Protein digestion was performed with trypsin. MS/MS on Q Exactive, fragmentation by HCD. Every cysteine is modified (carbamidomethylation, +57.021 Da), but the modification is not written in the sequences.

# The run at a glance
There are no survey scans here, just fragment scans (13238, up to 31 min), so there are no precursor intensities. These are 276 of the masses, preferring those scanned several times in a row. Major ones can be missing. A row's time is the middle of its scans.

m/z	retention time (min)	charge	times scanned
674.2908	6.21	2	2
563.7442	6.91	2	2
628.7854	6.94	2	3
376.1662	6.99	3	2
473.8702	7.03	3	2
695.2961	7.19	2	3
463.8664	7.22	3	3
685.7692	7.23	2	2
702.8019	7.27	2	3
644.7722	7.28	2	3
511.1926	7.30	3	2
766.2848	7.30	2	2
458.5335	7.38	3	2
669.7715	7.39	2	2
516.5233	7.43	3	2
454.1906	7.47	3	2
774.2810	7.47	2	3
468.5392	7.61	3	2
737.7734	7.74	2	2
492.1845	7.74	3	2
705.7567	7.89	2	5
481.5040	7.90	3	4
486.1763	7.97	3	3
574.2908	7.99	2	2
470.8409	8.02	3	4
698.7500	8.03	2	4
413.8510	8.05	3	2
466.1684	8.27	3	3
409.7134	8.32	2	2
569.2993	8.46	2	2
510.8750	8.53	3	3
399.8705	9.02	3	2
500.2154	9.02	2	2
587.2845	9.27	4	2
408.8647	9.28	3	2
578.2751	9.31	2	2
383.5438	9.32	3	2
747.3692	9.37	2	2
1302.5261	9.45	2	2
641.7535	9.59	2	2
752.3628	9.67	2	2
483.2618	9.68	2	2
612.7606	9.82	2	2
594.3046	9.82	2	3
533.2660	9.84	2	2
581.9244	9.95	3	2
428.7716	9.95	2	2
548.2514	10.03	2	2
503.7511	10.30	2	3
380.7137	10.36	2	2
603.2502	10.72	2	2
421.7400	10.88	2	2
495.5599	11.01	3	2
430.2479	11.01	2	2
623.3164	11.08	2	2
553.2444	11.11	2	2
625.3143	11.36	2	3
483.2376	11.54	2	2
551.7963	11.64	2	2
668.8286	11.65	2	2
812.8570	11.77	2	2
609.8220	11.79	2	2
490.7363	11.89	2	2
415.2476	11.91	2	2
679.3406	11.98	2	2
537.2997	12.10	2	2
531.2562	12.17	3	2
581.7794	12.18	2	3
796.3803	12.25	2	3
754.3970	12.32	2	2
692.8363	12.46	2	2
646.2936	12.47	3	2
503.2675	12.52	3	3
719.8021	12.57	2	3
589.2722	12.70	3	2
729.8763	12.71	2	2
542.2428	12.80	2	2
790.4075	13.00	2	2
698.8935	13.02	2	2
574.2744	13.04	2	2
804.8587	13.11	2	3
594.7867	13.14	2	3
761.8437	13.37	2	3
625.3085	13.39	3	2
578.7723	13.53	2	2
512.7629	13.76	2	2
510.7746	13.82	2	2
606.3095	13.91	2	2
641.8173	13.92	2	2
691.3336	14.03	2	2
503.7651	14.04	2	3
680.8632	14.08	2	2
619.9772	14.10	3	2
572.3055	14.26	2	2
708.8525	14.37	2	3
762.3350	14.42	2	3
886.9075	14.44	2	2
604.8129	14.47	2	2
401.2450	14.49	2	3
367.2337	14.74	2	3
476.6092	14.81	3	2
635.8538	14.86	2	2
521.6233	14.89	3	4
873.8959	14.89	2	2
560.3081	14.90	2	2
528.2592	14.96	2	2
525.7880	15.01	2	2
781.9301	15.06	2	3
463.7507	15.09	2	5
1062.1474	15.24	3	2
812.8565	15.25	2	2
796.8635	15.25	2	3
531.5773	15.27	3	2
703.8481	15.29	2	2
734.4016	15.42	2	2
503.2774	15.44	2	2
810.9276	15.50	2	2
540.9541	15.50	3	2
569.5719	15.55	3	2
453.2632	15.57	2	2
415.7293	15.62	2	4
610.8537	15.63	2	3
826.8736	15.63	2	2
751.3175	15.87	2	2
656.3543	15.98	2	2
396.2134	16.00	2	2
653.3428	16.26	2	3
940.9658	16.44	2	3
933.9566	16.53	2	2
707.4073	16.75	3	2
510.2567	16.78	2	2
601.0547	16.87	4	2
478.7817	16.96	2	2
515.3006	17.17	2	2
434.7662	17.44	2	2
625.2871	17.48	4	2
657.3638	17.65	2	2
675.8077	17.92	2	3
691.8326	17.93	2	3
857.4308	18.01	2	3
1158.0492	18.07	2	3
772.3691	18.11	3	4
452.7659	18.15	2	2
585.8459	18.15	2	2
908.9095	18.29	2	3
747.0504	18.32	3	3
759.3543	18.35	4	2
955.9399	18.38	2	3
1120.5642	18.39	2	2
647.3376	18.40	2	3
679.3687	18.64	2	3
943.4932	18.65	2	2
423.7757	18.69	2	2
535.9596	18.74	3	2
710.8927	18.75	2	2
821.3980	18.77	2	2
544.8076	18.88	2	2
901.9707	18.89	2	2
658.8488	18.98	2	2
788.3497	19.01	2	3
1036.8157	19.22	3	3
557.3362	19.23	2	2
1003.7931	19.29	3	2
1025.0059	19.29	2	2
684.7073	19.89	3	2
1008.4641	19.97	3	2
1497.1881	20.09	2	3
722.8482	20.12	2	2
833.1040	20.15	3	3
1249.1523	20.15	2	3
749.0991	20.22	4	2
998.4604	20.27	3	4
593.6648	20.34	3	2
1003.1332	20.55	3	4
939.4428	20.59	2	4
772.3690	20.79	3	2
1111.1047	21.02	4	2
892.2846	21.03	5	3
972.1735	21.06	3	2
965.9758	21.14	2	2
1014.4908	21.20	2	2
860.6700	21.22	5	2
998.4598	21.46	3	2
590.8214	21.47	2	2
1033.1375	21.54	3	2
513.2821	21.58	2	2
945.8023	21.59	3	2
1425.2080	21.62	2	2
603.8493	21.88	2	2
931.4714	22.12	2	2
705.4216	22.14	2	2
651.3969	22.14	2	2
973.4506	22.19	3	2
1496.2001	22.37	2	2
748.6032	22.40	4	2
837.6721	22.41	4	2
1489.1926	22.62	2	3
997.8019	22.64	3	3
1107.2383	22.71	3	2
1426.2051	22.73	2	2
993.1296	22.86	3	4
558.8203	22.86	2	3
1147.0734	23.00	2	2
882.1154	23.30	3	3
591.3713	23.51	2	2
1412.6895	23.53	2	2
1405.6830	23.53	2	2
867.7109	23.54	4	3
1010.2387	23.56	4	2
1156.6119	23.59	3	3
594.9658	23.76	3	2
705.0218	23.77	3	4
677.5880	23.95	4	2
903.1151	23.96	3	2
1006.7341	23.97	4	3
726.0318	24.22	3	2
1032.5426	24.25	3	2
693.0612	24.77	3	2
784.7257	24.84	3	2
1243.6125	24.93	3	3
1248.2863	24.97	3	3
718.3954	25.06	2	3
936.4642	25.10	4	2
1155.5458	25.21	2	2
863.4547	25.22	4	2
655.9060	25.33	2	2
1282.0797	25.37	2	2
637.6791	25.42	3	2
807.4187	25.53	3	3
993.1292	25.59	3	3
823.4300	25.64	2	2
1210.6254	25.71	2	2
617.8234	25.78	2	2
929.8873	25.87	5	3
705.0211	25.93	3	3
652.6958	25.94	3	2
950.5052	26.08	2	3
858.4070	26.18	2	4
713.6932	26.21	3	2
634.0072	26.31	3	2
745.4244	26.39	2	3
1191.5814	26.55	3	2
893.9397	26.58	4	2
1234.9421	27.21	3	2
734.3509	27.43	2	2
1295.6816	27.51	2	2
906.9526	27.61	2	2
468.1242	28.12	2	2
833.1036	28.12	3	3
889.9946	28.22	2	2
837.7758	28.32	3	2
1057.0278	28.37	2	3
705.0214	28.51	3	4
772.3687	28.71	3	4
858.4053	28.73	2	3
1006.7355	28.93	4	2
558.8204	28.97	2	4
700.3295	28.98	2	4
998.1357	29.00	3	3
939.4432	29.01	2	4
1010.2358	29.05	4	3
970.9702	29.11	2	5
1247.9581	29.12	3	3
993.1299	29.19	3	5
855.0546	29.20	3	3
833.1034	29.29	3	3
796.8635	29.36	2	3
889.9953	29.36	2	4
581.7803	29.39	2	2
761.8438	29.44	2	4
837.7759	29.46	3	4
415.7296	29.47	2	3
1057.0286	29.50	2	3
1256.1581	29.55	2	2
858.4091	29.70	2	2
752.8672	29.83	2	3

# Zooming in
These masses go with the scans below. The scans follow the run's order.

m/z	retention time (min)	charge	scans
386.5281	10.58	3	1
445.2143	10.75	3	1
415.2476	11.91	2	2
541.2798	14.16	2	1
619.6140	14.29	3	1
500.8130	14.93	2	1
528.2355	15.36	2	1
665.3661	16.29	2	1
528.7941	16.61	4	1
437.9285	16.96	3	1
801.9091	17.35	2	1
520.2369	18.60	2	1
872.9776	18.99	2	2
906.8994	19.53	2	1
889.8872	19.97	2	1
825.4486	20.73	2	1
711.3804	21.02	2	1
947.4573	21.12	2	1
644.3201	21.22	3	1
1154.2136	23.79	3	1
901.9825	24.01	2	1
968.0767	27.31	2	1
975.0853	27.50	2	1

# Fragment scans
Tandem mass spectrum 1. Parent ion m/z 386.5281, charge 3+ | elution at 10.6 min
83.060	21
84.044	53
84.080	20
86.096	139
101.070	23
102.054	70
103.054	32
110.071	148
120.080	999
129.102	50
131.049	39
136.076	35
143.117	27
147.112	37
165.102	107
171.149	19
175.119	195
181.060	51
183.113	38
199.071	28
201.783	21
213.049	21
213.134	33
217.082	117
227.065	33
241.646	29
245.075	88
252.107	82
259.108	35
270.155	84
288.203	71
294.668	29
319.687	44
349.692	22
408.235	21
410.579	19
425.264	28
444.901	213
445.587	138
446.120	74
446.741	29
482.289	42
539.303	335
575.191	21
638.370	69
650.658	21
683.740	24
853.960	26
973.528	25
Candidate: FQDEVGGHIR 50%; alternatively FQDEVGGHLR 50%
Marked peaks under the best match:
F immonium 120.080
y5 539.303
y1 175.119
H immonium 110.071
L/I immonium 86.096
DE-CO internal 217.082
DE internal 245.075
y5++ 270.155
GGH internal 252.107
y2 288.203
E immonium 102.054
y6 638.370
E-H2O immonium 84.044
y6++ 319.687
y4 482.289
b2-NH3 259.108
DE-H2O internal 227.065
y3++ 213.134
y4++ 241.646
y3 425.264
Q immonium 101.070
y3-NH3 408.235

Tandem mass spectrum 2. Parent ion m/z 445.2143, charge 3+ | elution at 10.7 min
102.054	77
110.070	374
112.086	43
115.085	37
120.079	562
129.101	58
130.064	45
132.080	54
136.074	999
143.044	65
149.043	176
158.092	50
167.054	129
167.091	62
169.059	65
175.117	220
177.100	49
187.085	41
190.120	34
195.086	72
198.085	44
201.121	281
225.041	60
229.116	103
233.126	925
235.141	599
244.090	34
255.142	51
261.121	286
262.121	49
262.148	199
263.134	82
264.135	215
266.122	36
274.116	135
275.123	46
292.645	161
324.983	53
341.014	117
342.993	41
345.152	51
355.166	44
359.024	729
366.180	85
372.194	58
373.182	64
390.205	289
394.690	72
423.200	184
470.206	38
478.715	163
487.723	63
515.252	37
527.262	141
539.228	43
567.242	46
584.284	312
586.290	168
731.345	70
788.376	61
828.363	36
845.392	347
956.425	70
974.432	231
Candidate: PYVEGGFGHQSR 90%
Marked peaks:
Y immonium 136.074
a2 233.126
YV-CO internal 235.141
F immonium 120.079
H immonium 110.070
y8 845.392
y5 584.284
y3 390.205
b2 261.121
VE-CO internal 201.121
y9 974.432
y1 175.117
y4++ 264.135
y2 262.148
y8++ 423.200
y9-H2O++ 478.715
y5++ 292.645
y4 527.262
VE internal 229.116
y6++ 366.180
YV internal 263.134
E immonium 102.054
GH internal 195.086
y7++ 394.690
y9-H2O 956.425
y6 731.345
y3-NH3 373.182
y9++ 487.723
GH-CO internal 167.091
y7 788.376
y3-H2O 372.194
y1-NH3 158.092
R-NH3 immonium 112.086
y8-NH3 828.363
HQ internal 266.122
EGG internal 244.090

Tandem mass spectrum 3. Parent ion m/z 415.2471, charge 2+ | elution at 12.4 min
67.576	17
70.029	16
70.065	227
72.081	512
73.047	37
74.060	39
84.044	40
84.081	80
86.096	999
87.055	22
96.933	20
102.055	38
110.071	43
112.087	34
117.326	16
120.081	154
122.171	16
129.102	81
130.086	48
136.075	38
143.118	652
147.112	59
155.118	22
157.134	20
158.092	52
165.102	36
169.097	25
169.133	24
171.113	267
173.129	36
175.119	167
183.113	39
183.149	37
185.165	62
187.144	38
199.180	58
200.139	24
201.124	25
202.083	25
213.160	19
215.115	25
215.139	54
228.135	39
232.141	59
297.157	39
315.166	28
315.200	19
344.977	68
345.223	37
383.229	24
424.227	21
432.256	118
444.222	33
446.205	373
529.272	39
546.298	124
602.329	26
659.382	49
Candidate: AVLNSIGR 90%
Marked peaks:
L/I immonium 86.096
a2 143.118
V immonium 72.081
b2 171.113
y1 175.119
y5 546.298
y4 432.256
VL-CO internal 185.165
y2 232.141
y1-NH3 158.092
y6 659.382
SI-H2O internal 183.113
y5-NH3 529.272
LNS-H2O internal 297.157
LN internal 228.135
y3 345.223
SI-CO internal 173.129
R-NH3 immonium 112.087
LNS internal 315.166
SI internal 201.124
NS internal 202.083
y2-NH3 215.115
LN-CO internal 200.139
N immonium 87.055
VL internal 213.160

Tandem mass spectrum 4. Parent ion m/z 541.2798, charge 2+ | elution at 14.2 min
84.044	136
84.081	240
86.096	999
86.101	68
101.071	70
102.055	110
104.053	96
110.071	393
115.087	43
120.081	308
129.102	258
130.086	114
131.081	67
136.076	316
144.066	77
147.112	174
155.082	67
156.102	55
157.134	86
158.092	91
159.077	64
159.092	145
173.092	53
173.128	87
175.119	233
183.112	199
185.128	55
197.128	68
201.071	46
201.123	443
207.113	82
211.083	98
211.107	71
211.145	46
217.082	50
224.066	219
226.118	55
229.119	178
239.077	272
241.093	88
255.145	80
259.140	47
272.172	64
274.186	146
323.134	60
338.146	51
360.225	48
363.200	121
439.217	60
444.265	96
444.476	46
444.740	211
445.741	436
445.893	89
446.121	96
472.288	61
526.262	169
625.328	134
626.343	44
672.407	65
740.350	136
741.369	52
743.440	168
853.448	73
Candidate: EVLDVYSTR 99%
Marked peaks:
L/I immonium 86.096
a2 201.123
Y immonium 136.076
y1 175.119
b2 229.119
y4 526.262
y6 740.350
E-H2O immonium 84.044
y5 625.328
y3 363.200
a1 102.055
y1-NH3 158.092
y7 853.448
b2-H2O 211.107
b4-H2O 439.217
y2-NH3 259.140

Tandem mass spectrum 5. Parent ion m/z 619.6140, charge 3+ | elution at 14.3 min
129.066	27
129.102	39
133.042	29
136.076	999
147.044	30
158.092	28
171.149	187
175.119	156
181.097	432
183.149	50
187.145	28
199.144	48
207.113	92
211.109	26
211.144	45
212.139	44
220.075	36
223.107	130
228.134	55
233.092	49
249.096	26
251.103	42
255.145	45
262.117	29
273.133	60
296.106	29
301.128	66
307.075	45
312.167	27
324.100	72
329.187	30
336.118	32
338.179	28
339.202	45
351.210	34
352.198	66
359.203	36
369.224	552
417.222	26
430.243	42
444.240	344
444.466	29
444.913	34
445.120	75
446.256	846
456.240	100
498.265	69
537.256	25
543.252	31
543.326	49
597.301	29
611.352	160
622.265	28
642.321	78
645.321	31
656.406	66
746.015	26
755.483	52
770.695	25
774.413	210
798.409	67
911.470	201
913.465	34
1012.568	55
Candidate: YCSYGDTVHYIEPPR 99%
Marked peaks:
Y immonium 136.076
y3 369.224
y6 774.413
y7 911.470
y5 611.352
y1 175.119
SY-CO internal 223.107
y7++ 456.240
y11++ 642.321
b2 324.100
y4 498.265
HY internal 301.128
y3-NH3 352.198
HY-CO internal 273.133
SY-H2O internal 233.092
y2-NH3 255.145
SY internal 251.103
y3-H2O 351.210
YGD internal 336.118
HYIE internal 543.252
a2 296.106
C(cam) immonium 133.042
y1-NH3 158.092
TVH internal 338.179

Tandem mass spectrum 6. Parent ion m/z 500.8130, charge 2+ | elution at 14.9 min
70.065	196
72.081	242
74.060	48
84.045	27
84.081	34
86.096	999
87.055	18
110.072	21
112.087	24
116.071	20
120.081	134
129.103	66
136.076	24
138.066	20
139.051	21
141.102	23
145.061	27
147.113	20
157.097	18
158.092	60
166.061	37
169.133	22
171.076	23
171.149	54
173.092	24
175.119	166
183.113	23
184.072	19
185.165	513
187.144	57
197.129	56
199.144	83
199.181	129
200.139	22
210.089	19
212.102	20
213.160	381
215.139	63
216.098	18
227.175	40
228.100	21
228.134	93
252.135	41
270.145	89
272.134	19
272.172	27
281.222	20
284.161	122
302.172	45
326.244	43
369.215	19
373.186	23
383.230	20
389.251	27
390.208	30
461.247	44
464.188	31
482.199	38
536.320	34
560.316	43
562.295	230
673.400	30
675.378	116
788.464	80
Candidate: LVIITATNR 99%
Marked peaks:
L/I immonium 86.096
a2 185.165
b2 213.160
V immonium 72.081
y5 562.295
y1 175.119
II-CO internal 199.181
y6 675.378
y7 788.464
IT internal 215.139
y1-NH3 158.092
IT-CO internal 187.144
IT-H2O internal 197.129
T immonium 74.060
y4 461.247
b3 326.244
II internal 227.175
y3 390.208
TA internal 173.092
R-NH3 immonium 112.087
y3-NH3 373.186
y2-NH3 272.134
N immonium 87.055
TN internal 216.098

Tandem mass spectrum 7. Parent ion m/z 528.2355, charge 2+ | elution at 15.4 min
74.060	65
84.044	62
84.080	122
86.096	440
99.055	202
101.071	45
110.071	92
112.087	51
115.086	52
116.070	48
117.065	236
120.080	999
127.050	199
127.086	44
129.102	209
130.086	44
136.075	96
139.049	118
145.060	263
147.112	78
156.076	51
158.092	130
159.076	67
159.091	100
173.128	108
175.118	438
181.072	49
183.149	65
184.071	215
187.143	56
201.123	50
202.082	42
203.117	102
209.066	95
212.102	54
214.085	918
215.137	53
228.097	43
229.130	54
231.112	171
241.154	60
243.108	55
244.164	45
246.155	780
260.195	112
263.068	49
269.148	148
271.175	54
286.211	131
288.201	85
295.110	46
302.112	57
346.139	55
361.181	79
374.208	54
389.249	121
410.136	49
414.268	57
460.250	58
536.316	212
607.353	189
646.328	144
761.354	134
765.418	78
Candidate: FM(ox)DWVDAR 99%
Marked peaks:
F immonium 120.080
y2 246.155
y1 175.118
b2-CH4SO 231.112
y5 646.328
y6 761.354
y1-NH3 158.092
W immonium 159.091
y3 361.181
y4 460.250
b3-CH4SO 346.139
y2-NH3 229.130
R-NH3 immonium 112.087
b3 410.136
b2 295.110

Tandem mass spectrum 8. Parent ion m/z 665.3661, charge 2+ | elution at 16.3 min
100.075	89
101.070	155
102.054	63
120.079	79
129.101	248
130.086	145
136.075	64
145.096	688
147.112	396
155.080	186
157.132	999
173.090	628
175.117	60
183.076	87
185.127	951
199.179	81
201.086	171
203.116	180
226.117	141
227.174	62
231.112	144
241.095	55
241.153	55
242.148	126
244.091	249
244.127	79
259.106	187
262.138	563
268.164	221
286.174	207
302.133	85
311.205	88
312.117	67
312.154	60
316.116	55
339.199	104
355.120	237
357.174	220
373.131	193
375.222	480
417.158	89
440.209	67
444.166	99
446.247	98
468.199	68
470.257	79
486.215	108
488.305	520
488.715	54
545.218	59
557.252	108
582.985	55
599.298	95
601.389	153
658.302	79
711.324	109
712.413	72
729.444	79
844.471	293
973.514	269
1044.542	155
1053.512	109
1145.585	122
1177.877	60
Candidate: IATAEDQILLDK 99%
Marked peaks:
a2 157.132
b2 185.127
AT-CO internal 145.096
AT internal 173.090
y2 262.138
y4 488.305
y3 375.222
y1 147.112
y7 844.471
y8 973.514
DQ internal 244.091
y1-H2O 129.101
EDQ-H2O internal 355.120
b3-H2O 268.164
DQI internal 357.174
b3 286.174
EDQ internal 373.131
AT-H2O internal 155.080
AE internal 201.086
Q immonium 101.070
y9 1044.542
y5 601.389
y1-NH3 130.086
QI internal 242.148
y10 1145.585
b7-H2O 711.324
EDQI internal 486.215
b4-H2O 339.199
AEDQ internal 444.166
TAED internal 417.158
AE-H2O internal 183.076
TAE internal 302.133
IL-CO internal 199.179
DQIL internal 470.257
y6 729.444
y2-H2O 244.127
y6-NH3 712.413
E immonium 102.054
IL internal 227.174

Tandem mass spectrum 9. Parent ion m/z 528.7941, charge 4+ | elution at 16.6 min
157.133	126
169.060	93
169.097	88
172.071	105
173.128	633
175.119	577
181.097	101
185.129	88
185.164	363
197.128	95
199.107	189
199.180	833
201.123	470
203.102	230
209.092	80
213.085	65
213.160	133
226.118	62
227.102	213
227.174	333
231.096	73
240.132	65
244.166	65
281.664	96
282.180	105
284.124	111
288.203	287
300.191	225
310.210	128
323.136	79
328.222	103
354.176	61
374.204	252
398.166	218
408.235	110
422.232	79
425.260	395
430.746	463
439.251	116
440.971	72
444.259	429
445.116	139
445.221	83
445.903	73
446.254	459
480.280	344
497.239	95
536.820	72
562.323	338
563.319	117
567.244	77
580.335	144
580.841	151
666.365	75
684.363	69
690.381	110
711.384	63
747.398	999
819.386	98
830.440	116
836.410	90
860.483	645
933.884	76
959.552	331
Candidate: LLTEPEGNVSIVLGQHHIR 99%
Marked peaks:
y6 747.398
a2 199.180
y7 860.483
SI-CO internal 173.128
y1 175.119
SI internal 201.123
y7++ 430.746
y3 425.260
IV-CO internal 185.164
y8++ 480.280
y4 562.323
b2 227.174
y8 959.552
y2 288.203
y6++ 374.204
TE-CO internal 203.102
VSI internal 300.191
PEGN internal 398.166
EP internal 227.102
EP-CO internal 199.107
y10++ isotope 580.841
y10++ 580.335
IV internal 213.160
b3-H2O 310.210
b4-H2O 439.251
PEG internal 284.124
y5 690.381
y3-NH3 408.235
GN internal 172.071
VSI-H2O internal 282.180
b3 328.222
y4++ 281.664
b8-H2O 836.410
EP-H2O internal 209.092
y7-NH3++ 422.232
TE internal 231.096
y9++ 536.820
TE-H2O internal 213.085

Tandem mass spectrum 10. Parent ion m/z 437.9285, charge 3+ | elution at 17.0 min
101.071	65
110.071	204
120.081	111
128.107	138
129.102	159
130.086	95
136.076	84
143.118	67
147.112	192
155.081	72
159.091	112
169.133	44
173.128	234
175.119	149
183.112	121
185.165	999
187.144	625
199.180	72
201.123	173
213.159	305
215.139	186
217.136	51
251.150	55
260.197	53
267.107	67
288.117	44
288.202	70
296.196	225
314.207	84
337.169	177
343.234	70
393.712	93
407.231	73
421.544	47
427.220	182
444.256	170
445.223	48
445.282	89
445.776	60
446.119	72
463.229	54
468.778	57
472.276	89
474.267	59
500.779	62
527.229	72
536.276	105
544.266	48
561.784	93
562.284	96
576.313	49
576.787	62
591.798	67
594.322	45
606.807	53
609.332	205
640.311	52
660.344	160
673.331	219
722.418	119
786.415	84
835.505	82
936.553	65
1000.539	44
Candidate: VLVTLLHEM(ox)IK 99%
Marked peaks:
a2 185.165
b2 213.159
LVT-H2O internal 296.196
y5 673.331
y5-CH4SO 609.332
H immonium 110.071
y1 147.112
y5++ 337.169
y1-H2O 129.102
y6-CH4SO 722.418
y4 536.276
y1-NH3 130.086
y6++ 393.712
y4-CH4SO 472.276
LVT internal 314.207
y6 786.415
y7-CH4SO 835.505
y3 407.231
LHEM(ox) internal 527.229
y3-CH4SO 343.234
y8-CH4SO 936.553
y8++ 500.779
y8-CH4SO++ 468.778
y2 260.197
y8 1000.539

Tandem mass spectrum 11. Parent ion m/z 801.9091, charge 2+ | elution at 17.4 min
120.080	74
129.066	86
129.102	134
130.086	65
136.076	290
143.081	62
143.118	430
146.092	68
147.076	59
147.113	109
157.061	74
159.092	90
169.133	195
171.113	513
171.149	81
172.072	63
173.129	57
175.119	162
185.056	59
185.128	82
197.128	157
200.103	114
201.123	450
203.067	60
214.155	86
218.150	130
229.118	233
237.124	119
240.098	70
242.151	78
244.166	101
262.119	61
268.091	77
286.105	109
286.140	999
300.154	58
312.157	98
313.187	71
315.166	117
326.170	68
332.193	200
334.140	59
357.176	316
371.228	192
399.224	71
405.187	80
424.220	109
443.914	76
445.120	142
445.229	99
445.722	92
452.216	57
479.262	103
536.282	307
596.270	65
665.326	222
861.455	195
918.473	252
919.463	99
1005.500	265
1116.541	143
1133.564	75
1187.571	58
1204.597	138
Candidate: GLDIAQSGPVEGFNAK 99%
Marked peaks:
b3 286.140
b2 171.113
y2-NH3 201.123
a2 143.118
y5 536.282
y10 1005.500
y9 918.473
LD internal 229.118
y6 665.326
y3 332.193
PV-CO internal 169.133
y8 861.455
a4 371.228
PV internal 197.128
y11-NH3 1116.541
y12 1204.597
y1-H2O 129.102
y2 218.150
y3-NH3 315.166
AQ internal 200.103
y1 147.113
y4 479.262
IA internal 185.128
y11 1133.564
F immonium 120.080
IAQ internal 313.187
b4 399.224
PVE internal 326.170
y1-NH3 130.086
FN internal 262.119
EGF internal 334.140
y12-NH3 1187.571
DIA internal 300.154

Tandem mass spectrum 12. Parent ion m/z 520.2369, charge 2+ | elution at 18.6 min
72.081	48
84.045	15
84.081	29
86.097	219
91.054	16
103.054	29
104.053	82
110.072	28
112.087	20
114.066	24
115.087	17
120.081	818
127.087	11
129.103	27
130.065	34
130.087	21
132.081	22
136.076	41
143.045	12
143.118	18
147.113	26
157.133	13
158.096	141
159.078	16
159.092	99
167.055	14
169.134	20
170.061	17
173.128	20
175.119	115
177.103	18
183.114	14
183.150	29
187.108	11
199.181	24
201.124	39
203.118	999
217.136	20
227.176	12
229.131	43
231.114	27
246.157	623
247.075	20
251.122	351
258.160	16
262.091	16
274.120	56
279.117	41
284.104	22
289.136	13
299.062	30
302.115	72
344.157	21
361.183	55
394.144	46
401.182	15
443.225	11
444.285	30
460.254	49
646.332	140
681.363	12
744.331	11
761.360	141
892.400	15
Against scan 7, this peptide measures about 16.00 Da lighter. The peaks in common include that scan's y1, y2, y3, y4, y5 and y6. Moved by the same mass: scan 7's b2 to 279.117, b3 to 394.144.
Candidate: FMDWVDAR 99%
Marked peaks:
F immonium 120.081
y2 246.157
a2 251.122
y6 761.360
y5 646.332
y1 175.119
W immonium 159.092
M immonium 104.053
DW internal 302.115
DW-CO internal 274.120
y3 361.183
y4 460.254
V immonium 72.081
b3 394.144
y2-NH3 229.131
b2 279.117
y3-NH3 344.157
MD internal 247.075
R-NH3 immonium 112.087
y7 892.400
DWV internal 401.182
y4-NH3 443.225
y6-NH3 744.331

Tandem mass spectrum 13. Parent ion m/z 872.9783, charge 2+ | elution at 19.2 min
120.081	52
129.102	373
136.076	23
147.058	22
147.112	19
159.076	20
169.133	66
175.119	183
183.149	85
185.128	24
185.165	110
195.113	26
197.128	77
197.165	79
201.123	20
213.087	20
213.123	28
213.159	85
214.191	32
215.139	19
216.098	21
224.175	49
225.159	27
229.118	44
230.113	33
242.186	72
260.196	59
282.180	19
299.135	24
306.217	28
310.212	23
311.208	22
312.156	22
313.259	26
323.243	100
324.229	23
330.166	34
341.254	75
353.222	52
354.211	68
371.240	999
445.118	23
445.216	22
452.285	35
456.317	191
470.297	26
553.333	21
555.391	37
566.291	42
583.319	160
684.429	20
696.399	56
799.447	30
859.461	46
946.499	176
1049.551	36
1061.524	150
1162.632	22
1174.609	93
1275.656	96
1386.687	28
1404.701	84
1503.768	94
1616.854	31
Candidate: KLVETLDSYIPDPVR 99%
Marked peaks:
y3 371.240
y1 175.119
y8 946.499
y5 583.319
y9 1061.524
LV-CO internal 185.165
b3-H2O 323.243
y11 1275.656
y13 1503.768
y10 1174.609
LV internal 213.159
y12 1404.701
PV internal 197.128
b3 341.254
b2 242.186
y3-NH3 354.211
PV-CO internal 169.133
y6 696.399
b2-H2O 224.175
y7 859.461
VE internal 229.118
y5-NH3 566.291
b9 1049.551
b4-H2O 452.285
VET internal 330.166
a2 214.191
y14 1616.854
b7 799.447
y12-H2O 1386.687
b2-NH3 225.159
b4 470.297
a3 313.259
b3-NH3 324.229
Y immonium 136.076
DPV internal 312.156
b10 1162.632
b5-H2O 553.333
PD internal 213.087
VE-CO internal 201.123
b6 684.429
TL internal 215.139

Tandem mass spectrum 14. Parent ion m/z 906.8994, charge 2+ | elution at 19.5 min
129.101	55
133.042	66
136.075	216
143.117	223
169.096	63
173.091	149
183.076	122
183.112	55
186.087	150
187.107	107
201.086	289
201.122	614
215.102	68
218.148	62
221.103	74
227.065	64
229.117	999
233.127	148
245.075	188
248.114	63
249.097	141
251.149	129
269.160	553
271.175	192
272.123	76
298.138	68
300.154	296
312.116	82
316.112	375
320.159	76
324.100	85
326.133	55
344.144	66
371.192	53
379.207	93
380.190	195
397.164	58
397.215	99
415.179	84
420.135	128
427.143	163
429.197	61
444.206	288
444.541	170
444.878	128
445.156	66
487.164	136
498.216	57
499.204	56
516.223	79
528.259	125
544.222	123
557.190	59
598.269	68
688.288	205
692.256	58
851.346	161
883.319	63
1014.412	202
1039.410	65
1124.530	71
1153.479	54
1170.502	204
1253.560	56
Candidate: VEAEDVGVYYCMQHL 99%
Marked peaks:
b2 229.117
a2 201.122
y2 269.160
AED internal 316.112
b3 300.154
EA internal 201.086
Y immonium 136.075
y5 688.288
y9 1170.502
y7 1014.412
y3-NH3 380.190
ED internal 245.075
y6 851.346
EA-CO internal 173.091
YYC internal 487.164
y2-H2O 251.149
CMQ internal 420.135
y4 528.259
b5 544.222
EA-H2O internal 183.076
DV-CO internal 187.107
y3 397.215
y3-H2O 379.207
YC internal 324.100
AEDV internal 415.179
GVY internal 320.159
DVG internal 272.123
DV internal 215.102
EDV internal 344.144
EAED internal 445.156
C(cam) immonium 133.042
ED-H2O internal 227.065
b4 429.197
CMQH internal 557.190
MQH internal 397.164
EDV-H2O internal 326.133
y9-NH3 1153.479
DVGV internal 371.192

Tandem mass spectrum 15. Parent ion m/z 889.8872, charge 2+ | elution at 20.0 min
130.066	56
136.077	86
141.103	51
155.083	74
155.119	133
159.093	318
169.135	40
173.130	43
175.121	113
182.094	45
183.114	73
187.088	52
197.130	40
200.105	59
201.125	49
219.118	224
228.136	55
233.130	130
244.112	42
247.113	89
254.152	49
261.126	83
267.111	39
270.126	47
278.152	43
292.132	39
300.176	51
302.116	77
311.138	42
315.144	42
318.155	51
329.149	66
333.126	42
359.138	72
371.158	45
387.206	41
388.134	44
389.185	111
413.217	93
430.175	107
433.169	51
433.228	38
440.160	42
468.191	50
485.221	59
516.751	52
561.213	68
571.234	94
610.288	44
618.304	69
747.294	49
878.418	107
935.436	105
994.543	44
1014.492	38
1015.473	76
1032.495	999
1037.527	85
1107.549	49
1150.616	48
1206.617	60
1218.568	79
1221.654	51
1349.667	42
Candidate: AGWDMWPGPYGQGGGSR 99%
Marked peaks:
y11 1032.495
W immonium 159.093
PY-CO internal 233.130
y1 175.121
y9 878.418
b4 430.175
y10 935.436
Y immonium 136.077
PY internal 261.126
y12 1218.568
WD internal 302.116
y11-NH3 1015.473
PG internal 155.083
GWD internal 359.138
y7 618.304
b5 561.213
y11++ 516.751
b6 747.294
b3 315.144
GW internal 244.112
y11-H2O 1014.492

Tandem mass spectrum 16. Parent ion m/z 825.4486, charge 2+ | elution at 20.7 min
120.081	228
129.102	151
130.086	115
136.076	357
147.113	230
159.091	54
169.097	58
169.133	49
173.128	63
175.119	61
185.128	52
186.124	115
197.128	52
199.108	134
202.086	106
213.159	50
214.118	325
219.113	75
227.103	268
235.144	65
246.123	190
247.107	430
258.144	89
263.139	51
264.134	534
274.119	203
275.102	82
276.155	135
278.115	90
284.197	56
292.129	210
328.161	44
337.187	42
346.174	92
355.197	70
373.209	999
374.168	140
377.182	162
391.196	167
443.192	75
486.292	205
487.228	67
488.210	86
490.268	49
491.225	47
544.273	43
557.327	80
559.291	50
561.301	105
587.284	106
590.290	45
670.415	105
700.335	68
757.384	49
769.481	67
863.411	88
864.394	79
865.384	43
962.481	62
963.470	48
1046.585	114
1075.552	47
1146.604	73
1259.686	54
Candidate: QYVNVNYVLALPEK 99%
Marked peaks:
y3 373.209
a2 264.134
Y immonium 136.076
VN internal 214.118
PE internal 227.103
y1 147.113
b2 292.129
y4 486.292
b2-H2O 274.119
b3 391.196
YVN internal 377.182
y1-H2O 129.102
b3-NH3 374.168
y2 276.155
PE-CO internal 199.108
y1-NH3 130.086
VN-CO internal 186.124
y9 1046.585
b5-NH3 587.284
y6 670.415
NY internal 278.115
y2-H2O 258.144
b7-H2O 863.411
b4-NH3 488.210
b2-NH3 275.102
y5 557.327
b7-NH3 864.394
b10-H2O 1146.604
y3-H2O 355.197
b6-H2O 700.335
b4-H2O 487.228
y7 769.481
YV-CO internal 235.144
b8-H2O 962.481
VLA internal 284.197
y11 1259.686
LA internal 185.128
YV internal 263.139
VL internal 213.159
NYVL internal 490.268
b8-NH3 963.470
b9-H2O 1075.552
NVNY internal 491.225
NVN internal 328.161

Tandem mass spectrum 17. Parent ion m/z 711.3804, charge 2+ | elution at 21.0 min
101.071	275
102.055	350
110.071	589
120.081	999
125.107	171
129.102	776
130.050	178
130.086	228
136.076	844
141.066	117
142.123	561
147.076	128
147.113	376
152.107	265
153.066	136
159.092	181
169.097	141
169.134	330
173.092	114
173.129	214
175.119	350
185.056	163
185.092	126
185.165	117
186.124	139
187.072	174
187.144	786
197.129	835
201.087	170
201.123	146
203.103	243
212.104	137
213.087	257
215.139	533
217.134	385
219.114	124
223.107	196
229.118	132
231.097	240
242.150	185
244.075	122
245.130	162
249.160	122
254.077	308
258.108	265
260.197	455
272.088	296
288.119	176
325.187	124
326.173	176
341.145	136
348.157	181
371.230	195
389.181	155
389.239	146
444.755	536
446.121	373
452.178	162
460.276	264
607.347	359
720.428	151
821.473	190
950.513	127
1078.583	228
Candidate: LTEGAETLFAELK 99%
Marked peaks:
F immonium 120.081
b2-H2O 197.129
a2 187.144
y1-H2O 129.102
b2 215.139
y2 260.197
y1 147.113
y5 607.347
E immonium 102.055
EGA internal 258.108
y4 460.276
y1-NH3 130.086
y10 1078.583
y3-H2O 371.230
y7 821.473
FAE internal 348.157
b3-H2O 326.173
TEG internal 288.119
y6 720.428
y3 389.239
y8 950.513

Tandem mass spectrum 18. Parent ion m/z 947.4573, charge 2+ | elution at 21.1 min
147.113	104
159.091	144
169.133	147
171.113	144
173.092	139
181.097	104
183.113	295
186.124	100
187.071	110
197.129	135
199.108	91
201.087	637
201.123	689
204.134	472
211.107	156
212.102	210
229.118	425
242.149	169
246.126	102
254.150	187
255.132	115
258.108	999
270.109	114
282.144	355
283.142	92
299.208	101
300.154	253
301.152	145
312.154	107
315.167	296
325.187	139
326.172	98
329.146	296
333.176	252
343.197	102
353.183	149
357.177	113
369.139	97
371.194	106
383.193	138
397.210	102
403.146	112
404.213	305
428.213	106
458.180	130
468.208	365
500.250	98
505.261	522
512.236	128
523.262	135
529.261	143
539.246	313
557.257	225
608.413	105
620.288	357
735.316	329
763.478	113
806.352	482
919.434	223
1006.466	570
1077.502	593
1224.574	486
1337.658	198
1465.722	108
Candidate: EVAEGALFASLADDTAEGK 99%
Marked peaks:
AEG internal 258.108
a2 201.123
AE internal 201.087
y11 1077.502
y10 1006.466
y5 505.261
y12 1224.574
y8 806.352
y2 204.134
b2 229.118
b5-H2O 468.208
y6 620.288
b3-H2O 282.144
y7 735.316
y4 404.213
AEGA internal 329.146
y3-H2O 315.167
b3 300.154
y3 333.176
b6 557.257
y9 919.434
y13 1337.658
GAL internal 242.149
b2-H2O 211.107
VA internal 171.113
a6 529.261
TA internal 173.092
VAEG internal 357.177
ADDT internal 403.146
EG internal 187.071
y15 1465.722
EGAL internal 371.194
y1 147.113
ASLA internal 343.197
y2-H2O 186.124

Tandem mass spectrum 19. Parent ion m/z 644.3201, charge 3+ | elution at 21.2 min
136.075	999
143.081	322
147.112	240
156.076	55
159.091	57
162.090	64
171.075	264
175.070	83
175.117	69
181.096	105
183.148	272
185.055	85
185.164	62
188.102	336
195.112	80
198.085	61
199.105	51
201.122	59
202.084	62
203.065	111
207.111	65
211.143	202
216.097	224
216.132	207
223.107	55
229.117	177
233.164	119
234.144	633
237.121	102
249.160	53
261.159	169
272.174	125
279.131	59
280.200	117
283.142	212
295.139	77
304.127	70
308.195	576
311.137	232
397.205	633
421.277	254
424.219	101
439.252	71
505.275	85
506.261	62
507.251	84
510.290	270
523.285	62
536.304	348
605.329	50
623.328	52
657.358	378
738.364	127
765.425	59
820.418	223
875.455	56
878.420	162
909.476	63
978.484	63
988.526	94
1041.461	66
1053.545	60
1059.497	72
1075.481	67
Candidate: NTPPILDSDGTYFLYSK 99%
Marked peaks:
Y immonium 136.075
y2 234.144
y3 397.205
PPI internal 308.195
y5 657.358
PPILD internal 536.304
a2 188.102
PI-CO internal 183.148
y4 510.290
PPIL internal 421.277
y1 147.112
YF internal 311.137
b2 216.097
y6 820.418
YF-CO internal 283.142
y2-H2O 216.132
PI internal 211.143
LD internal 229.117
FL internal 261.159
FL-CO internal 233.164
DS internal 203.065
YFL internal 424.219
b5-H2O 505.275
DS-H2O internal 185.055
DS-CO internal 175.070
PP internal 195.112
b3-H2O 295.139
PILD internal 439.252
y8 978.484
b5-NH3 506.261
b5 523.285
b2-H2O 198.085
LD-CO internal 201.122
y3++ 199.105

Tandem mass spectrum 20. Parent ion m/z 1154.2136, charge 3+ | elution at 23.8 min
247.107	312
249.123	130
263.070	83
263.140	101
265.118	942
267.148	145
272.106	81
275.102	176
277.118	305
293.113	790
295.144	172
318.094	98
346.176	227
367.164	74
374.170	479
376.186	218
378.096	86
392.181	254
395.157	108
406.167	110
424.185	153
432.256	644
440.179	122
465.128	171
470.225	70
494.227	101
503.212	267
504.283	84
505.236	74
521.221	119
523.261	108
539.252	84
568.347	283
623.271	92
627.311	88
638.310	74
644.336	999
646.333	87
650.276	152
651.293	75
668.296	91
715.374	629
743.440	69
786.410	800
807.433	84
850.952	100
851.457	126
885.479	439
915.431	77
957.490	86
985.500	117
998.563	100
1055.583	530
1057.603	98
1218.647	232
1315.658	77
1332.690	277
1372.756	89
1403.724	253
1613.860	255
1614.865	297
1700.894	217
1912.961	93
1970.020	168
Candidate: EYVEFFVSDEMIGPDSPLANYGLVAAPDKER at M+2 90%
Marked peaks:
y5 644.336
a2 265.118
y7 786.410
b2 293.113
y3 432.256
y6 715.374
y10 1055.583
b3-H2O 374.170
y8 885.479
EF internal 277.118
y15 isotope 1614.865
y12 1332.690
b4-H2O 503.212
y15 1613.860
b3 392.181
y13 1403.724
y11 1218.647
VEF internal 376.186
y16 1700.894
b2-H2O 275.102
FF internal 295.144
EFF internal 424.185
b5-H2O 650.276
FF-CO internal 267.148
EF-CO internal 249.123
y16++ isotope 851.457
b4 521.221
y19++ 985.500
YV internal 263.140
y9 998.563
y16++ 850.952
y18 1912.961
b5 668.296
y5-NH3 627.311
YVEF internal 539.252
y15++ 807.433
y12-NH3 1315.658
PDKE internal 470.225

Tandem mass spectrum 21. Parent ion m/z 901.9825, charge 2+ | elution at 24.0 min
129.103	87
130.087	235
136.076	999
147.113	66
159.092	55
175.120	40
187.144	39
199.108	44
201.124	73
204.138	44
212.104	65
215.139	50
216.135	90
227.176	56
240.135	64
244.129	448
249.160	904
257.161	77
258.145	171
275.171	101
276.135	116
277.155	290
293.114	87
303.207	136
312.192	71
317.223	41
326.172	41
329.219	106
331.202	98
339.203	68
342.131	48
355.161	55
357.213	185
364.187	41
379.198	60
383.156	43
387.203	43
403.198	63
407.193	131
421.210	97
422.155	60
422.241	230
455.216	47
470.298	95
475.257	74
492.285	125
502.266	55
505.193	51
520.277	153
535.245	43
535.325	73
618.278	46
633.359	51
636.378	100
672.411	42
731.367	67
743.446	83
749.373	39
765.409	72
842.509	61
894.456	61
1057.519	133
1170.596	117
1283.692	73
Candidate: YISGVILYEETLFQK 99%
Marked peaks:
Y immonium 136.076
a2 249.160
SGV internal 244.129
b2 277.155
y1-NH3 130.087
y3 422.241
ISGV internal 357.213
y2-NH3 258.145
b5 520.277
y8 1057.519
a5 492.285
y9 1170.596
FQ internal 276.135
y2 275.171
y5 636.378
b4 421.210
YE internal 293.114
y1-H2O 129.103
y2-H2O 257.161
y4 535.325
y10 1283.692
IS internal 201.124
y6 765.409
y1 147.113
b4-H2O 403.198
y7 894.456
YEE internal 422.155
IL internal 227.176
b5-H2O 502.266
b6 633.359
TL internal 215.139
b3 364.187
TL-CO internal 187.144

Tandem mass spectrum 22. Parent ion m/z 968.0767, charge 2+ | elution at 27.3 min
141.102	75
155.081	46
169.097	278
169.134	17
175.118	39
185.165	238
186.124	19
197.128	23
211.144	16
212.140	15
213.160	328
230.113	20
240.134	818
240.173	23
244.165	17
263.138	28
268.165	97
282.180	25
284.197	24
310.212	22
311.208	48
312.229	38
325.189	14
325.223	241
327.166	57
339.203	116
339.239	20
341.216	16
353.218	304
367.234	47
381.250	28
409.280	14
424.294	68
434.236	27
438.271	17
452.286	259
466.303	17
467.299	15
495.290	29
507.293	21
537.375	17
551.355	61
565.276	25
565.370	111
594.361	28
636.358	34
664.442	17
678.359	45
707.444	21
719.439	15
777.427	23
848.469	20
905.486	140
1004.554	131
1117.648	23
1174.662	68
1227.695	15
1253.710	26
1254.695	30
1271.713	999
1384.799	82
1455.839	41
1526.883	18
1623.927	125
Candidate: VIVPAALPGIVGAVLMTASR 99%
Marked peaks:
y13 1271.713
PAA internal 240.134
b2 213.160
PAAL internal 353.218
PA internal 169.097
a2 185.165
y9 905.486
y10 1004.554
y17 1623.927
VPAA internal 339.203
VPA internal 268.165
y14 1384.799
PA-CO internal 141.102
y12 1174.662
b6 551.355
PGIV internal 367.234
PG internal 155.081
y6 678.359
y15 1455.839
y1 175.118
b3 312.229
y13++ 636.358
y13-NH3 1254.695
PGIVGA internal 495.290
IVPA internal 381.250
y4 434.236
y13-H2O 1253.710
y5 565.276
ALP internal 282.180
AVL internal 284.197
y7 777.427
VP internal 197.128
y11 1117.648
IVP internal 310.212
PAALPG internal 507.293
y8 848.469
y16 1526.883
VP-CO internal 169.134
b7 664.442
LP internal 211.144
IVGA internal 341.216
b4 409.280

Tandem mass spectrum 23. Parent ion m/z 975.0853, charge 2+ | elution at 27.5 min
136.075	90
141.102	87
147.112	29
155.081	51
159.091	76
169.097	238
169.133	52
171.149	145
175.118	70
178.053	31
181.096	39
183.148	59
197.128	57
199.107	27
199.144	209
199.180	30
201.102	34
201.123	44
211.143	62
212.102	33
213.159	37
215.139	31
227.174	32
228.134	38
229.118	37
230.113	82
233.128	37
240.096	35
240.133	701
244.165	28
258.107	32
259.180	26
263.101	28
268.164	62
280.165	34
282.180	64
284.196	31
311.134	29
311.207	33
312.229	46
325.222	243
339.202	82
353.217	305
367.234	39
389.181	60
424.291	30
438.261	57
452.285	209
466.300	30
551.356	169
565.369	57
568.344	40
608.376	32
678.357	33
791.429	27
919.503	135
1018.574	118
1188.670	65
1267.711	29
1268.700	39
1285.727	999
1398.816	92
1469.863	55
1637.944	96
Candidate: not identified

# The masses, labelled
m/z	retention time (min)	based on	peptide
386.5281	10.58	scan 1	FQDEVGGHIR (I or L uncertain)
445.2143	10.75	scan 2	PYVEGGFGHQSR
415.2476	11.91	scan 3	AVLNSIGR
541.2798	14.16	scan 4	EVLDVYSTR
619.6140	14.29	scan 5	YCSYGDTVHYIEPPR
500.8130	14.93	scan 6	LVIITATNR
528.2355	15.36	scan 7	FM(ox)DWVDAR
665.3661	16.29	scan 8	IATAEDQILLDK
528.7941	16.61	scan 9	LLTEPEGNVSIVLGQHHIR
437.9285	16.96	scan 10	VLVTLLHEM(ox)IK
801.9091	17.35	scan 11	GLDIAQSGPVEGFNAK
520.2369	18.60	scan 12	FMDWVDAR
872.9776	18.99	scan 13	KLVETLDSYIPDPVR
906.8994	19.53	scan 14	VEAEDVGVYYCMQHL
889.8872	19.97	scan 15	AGWDMWPGPYGQGGGSR
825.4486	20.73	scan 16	QYVNVNYVLALPEK
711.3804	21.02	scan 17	LTEGAETLFAELK
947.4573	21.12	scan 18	EVAEGALFASLADDTAEGK
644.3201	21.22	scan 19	NTPPILDSDGTYFLYSK
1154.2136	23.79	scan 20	EYVEFFVSDEMIGPDSPLANYGLVAAPDKER at M+2
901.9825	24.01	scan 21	YISGVILYEETLFQK
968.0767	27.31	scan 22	VIVPAALPGIVGAVLMTASR
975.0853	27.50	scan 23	unknown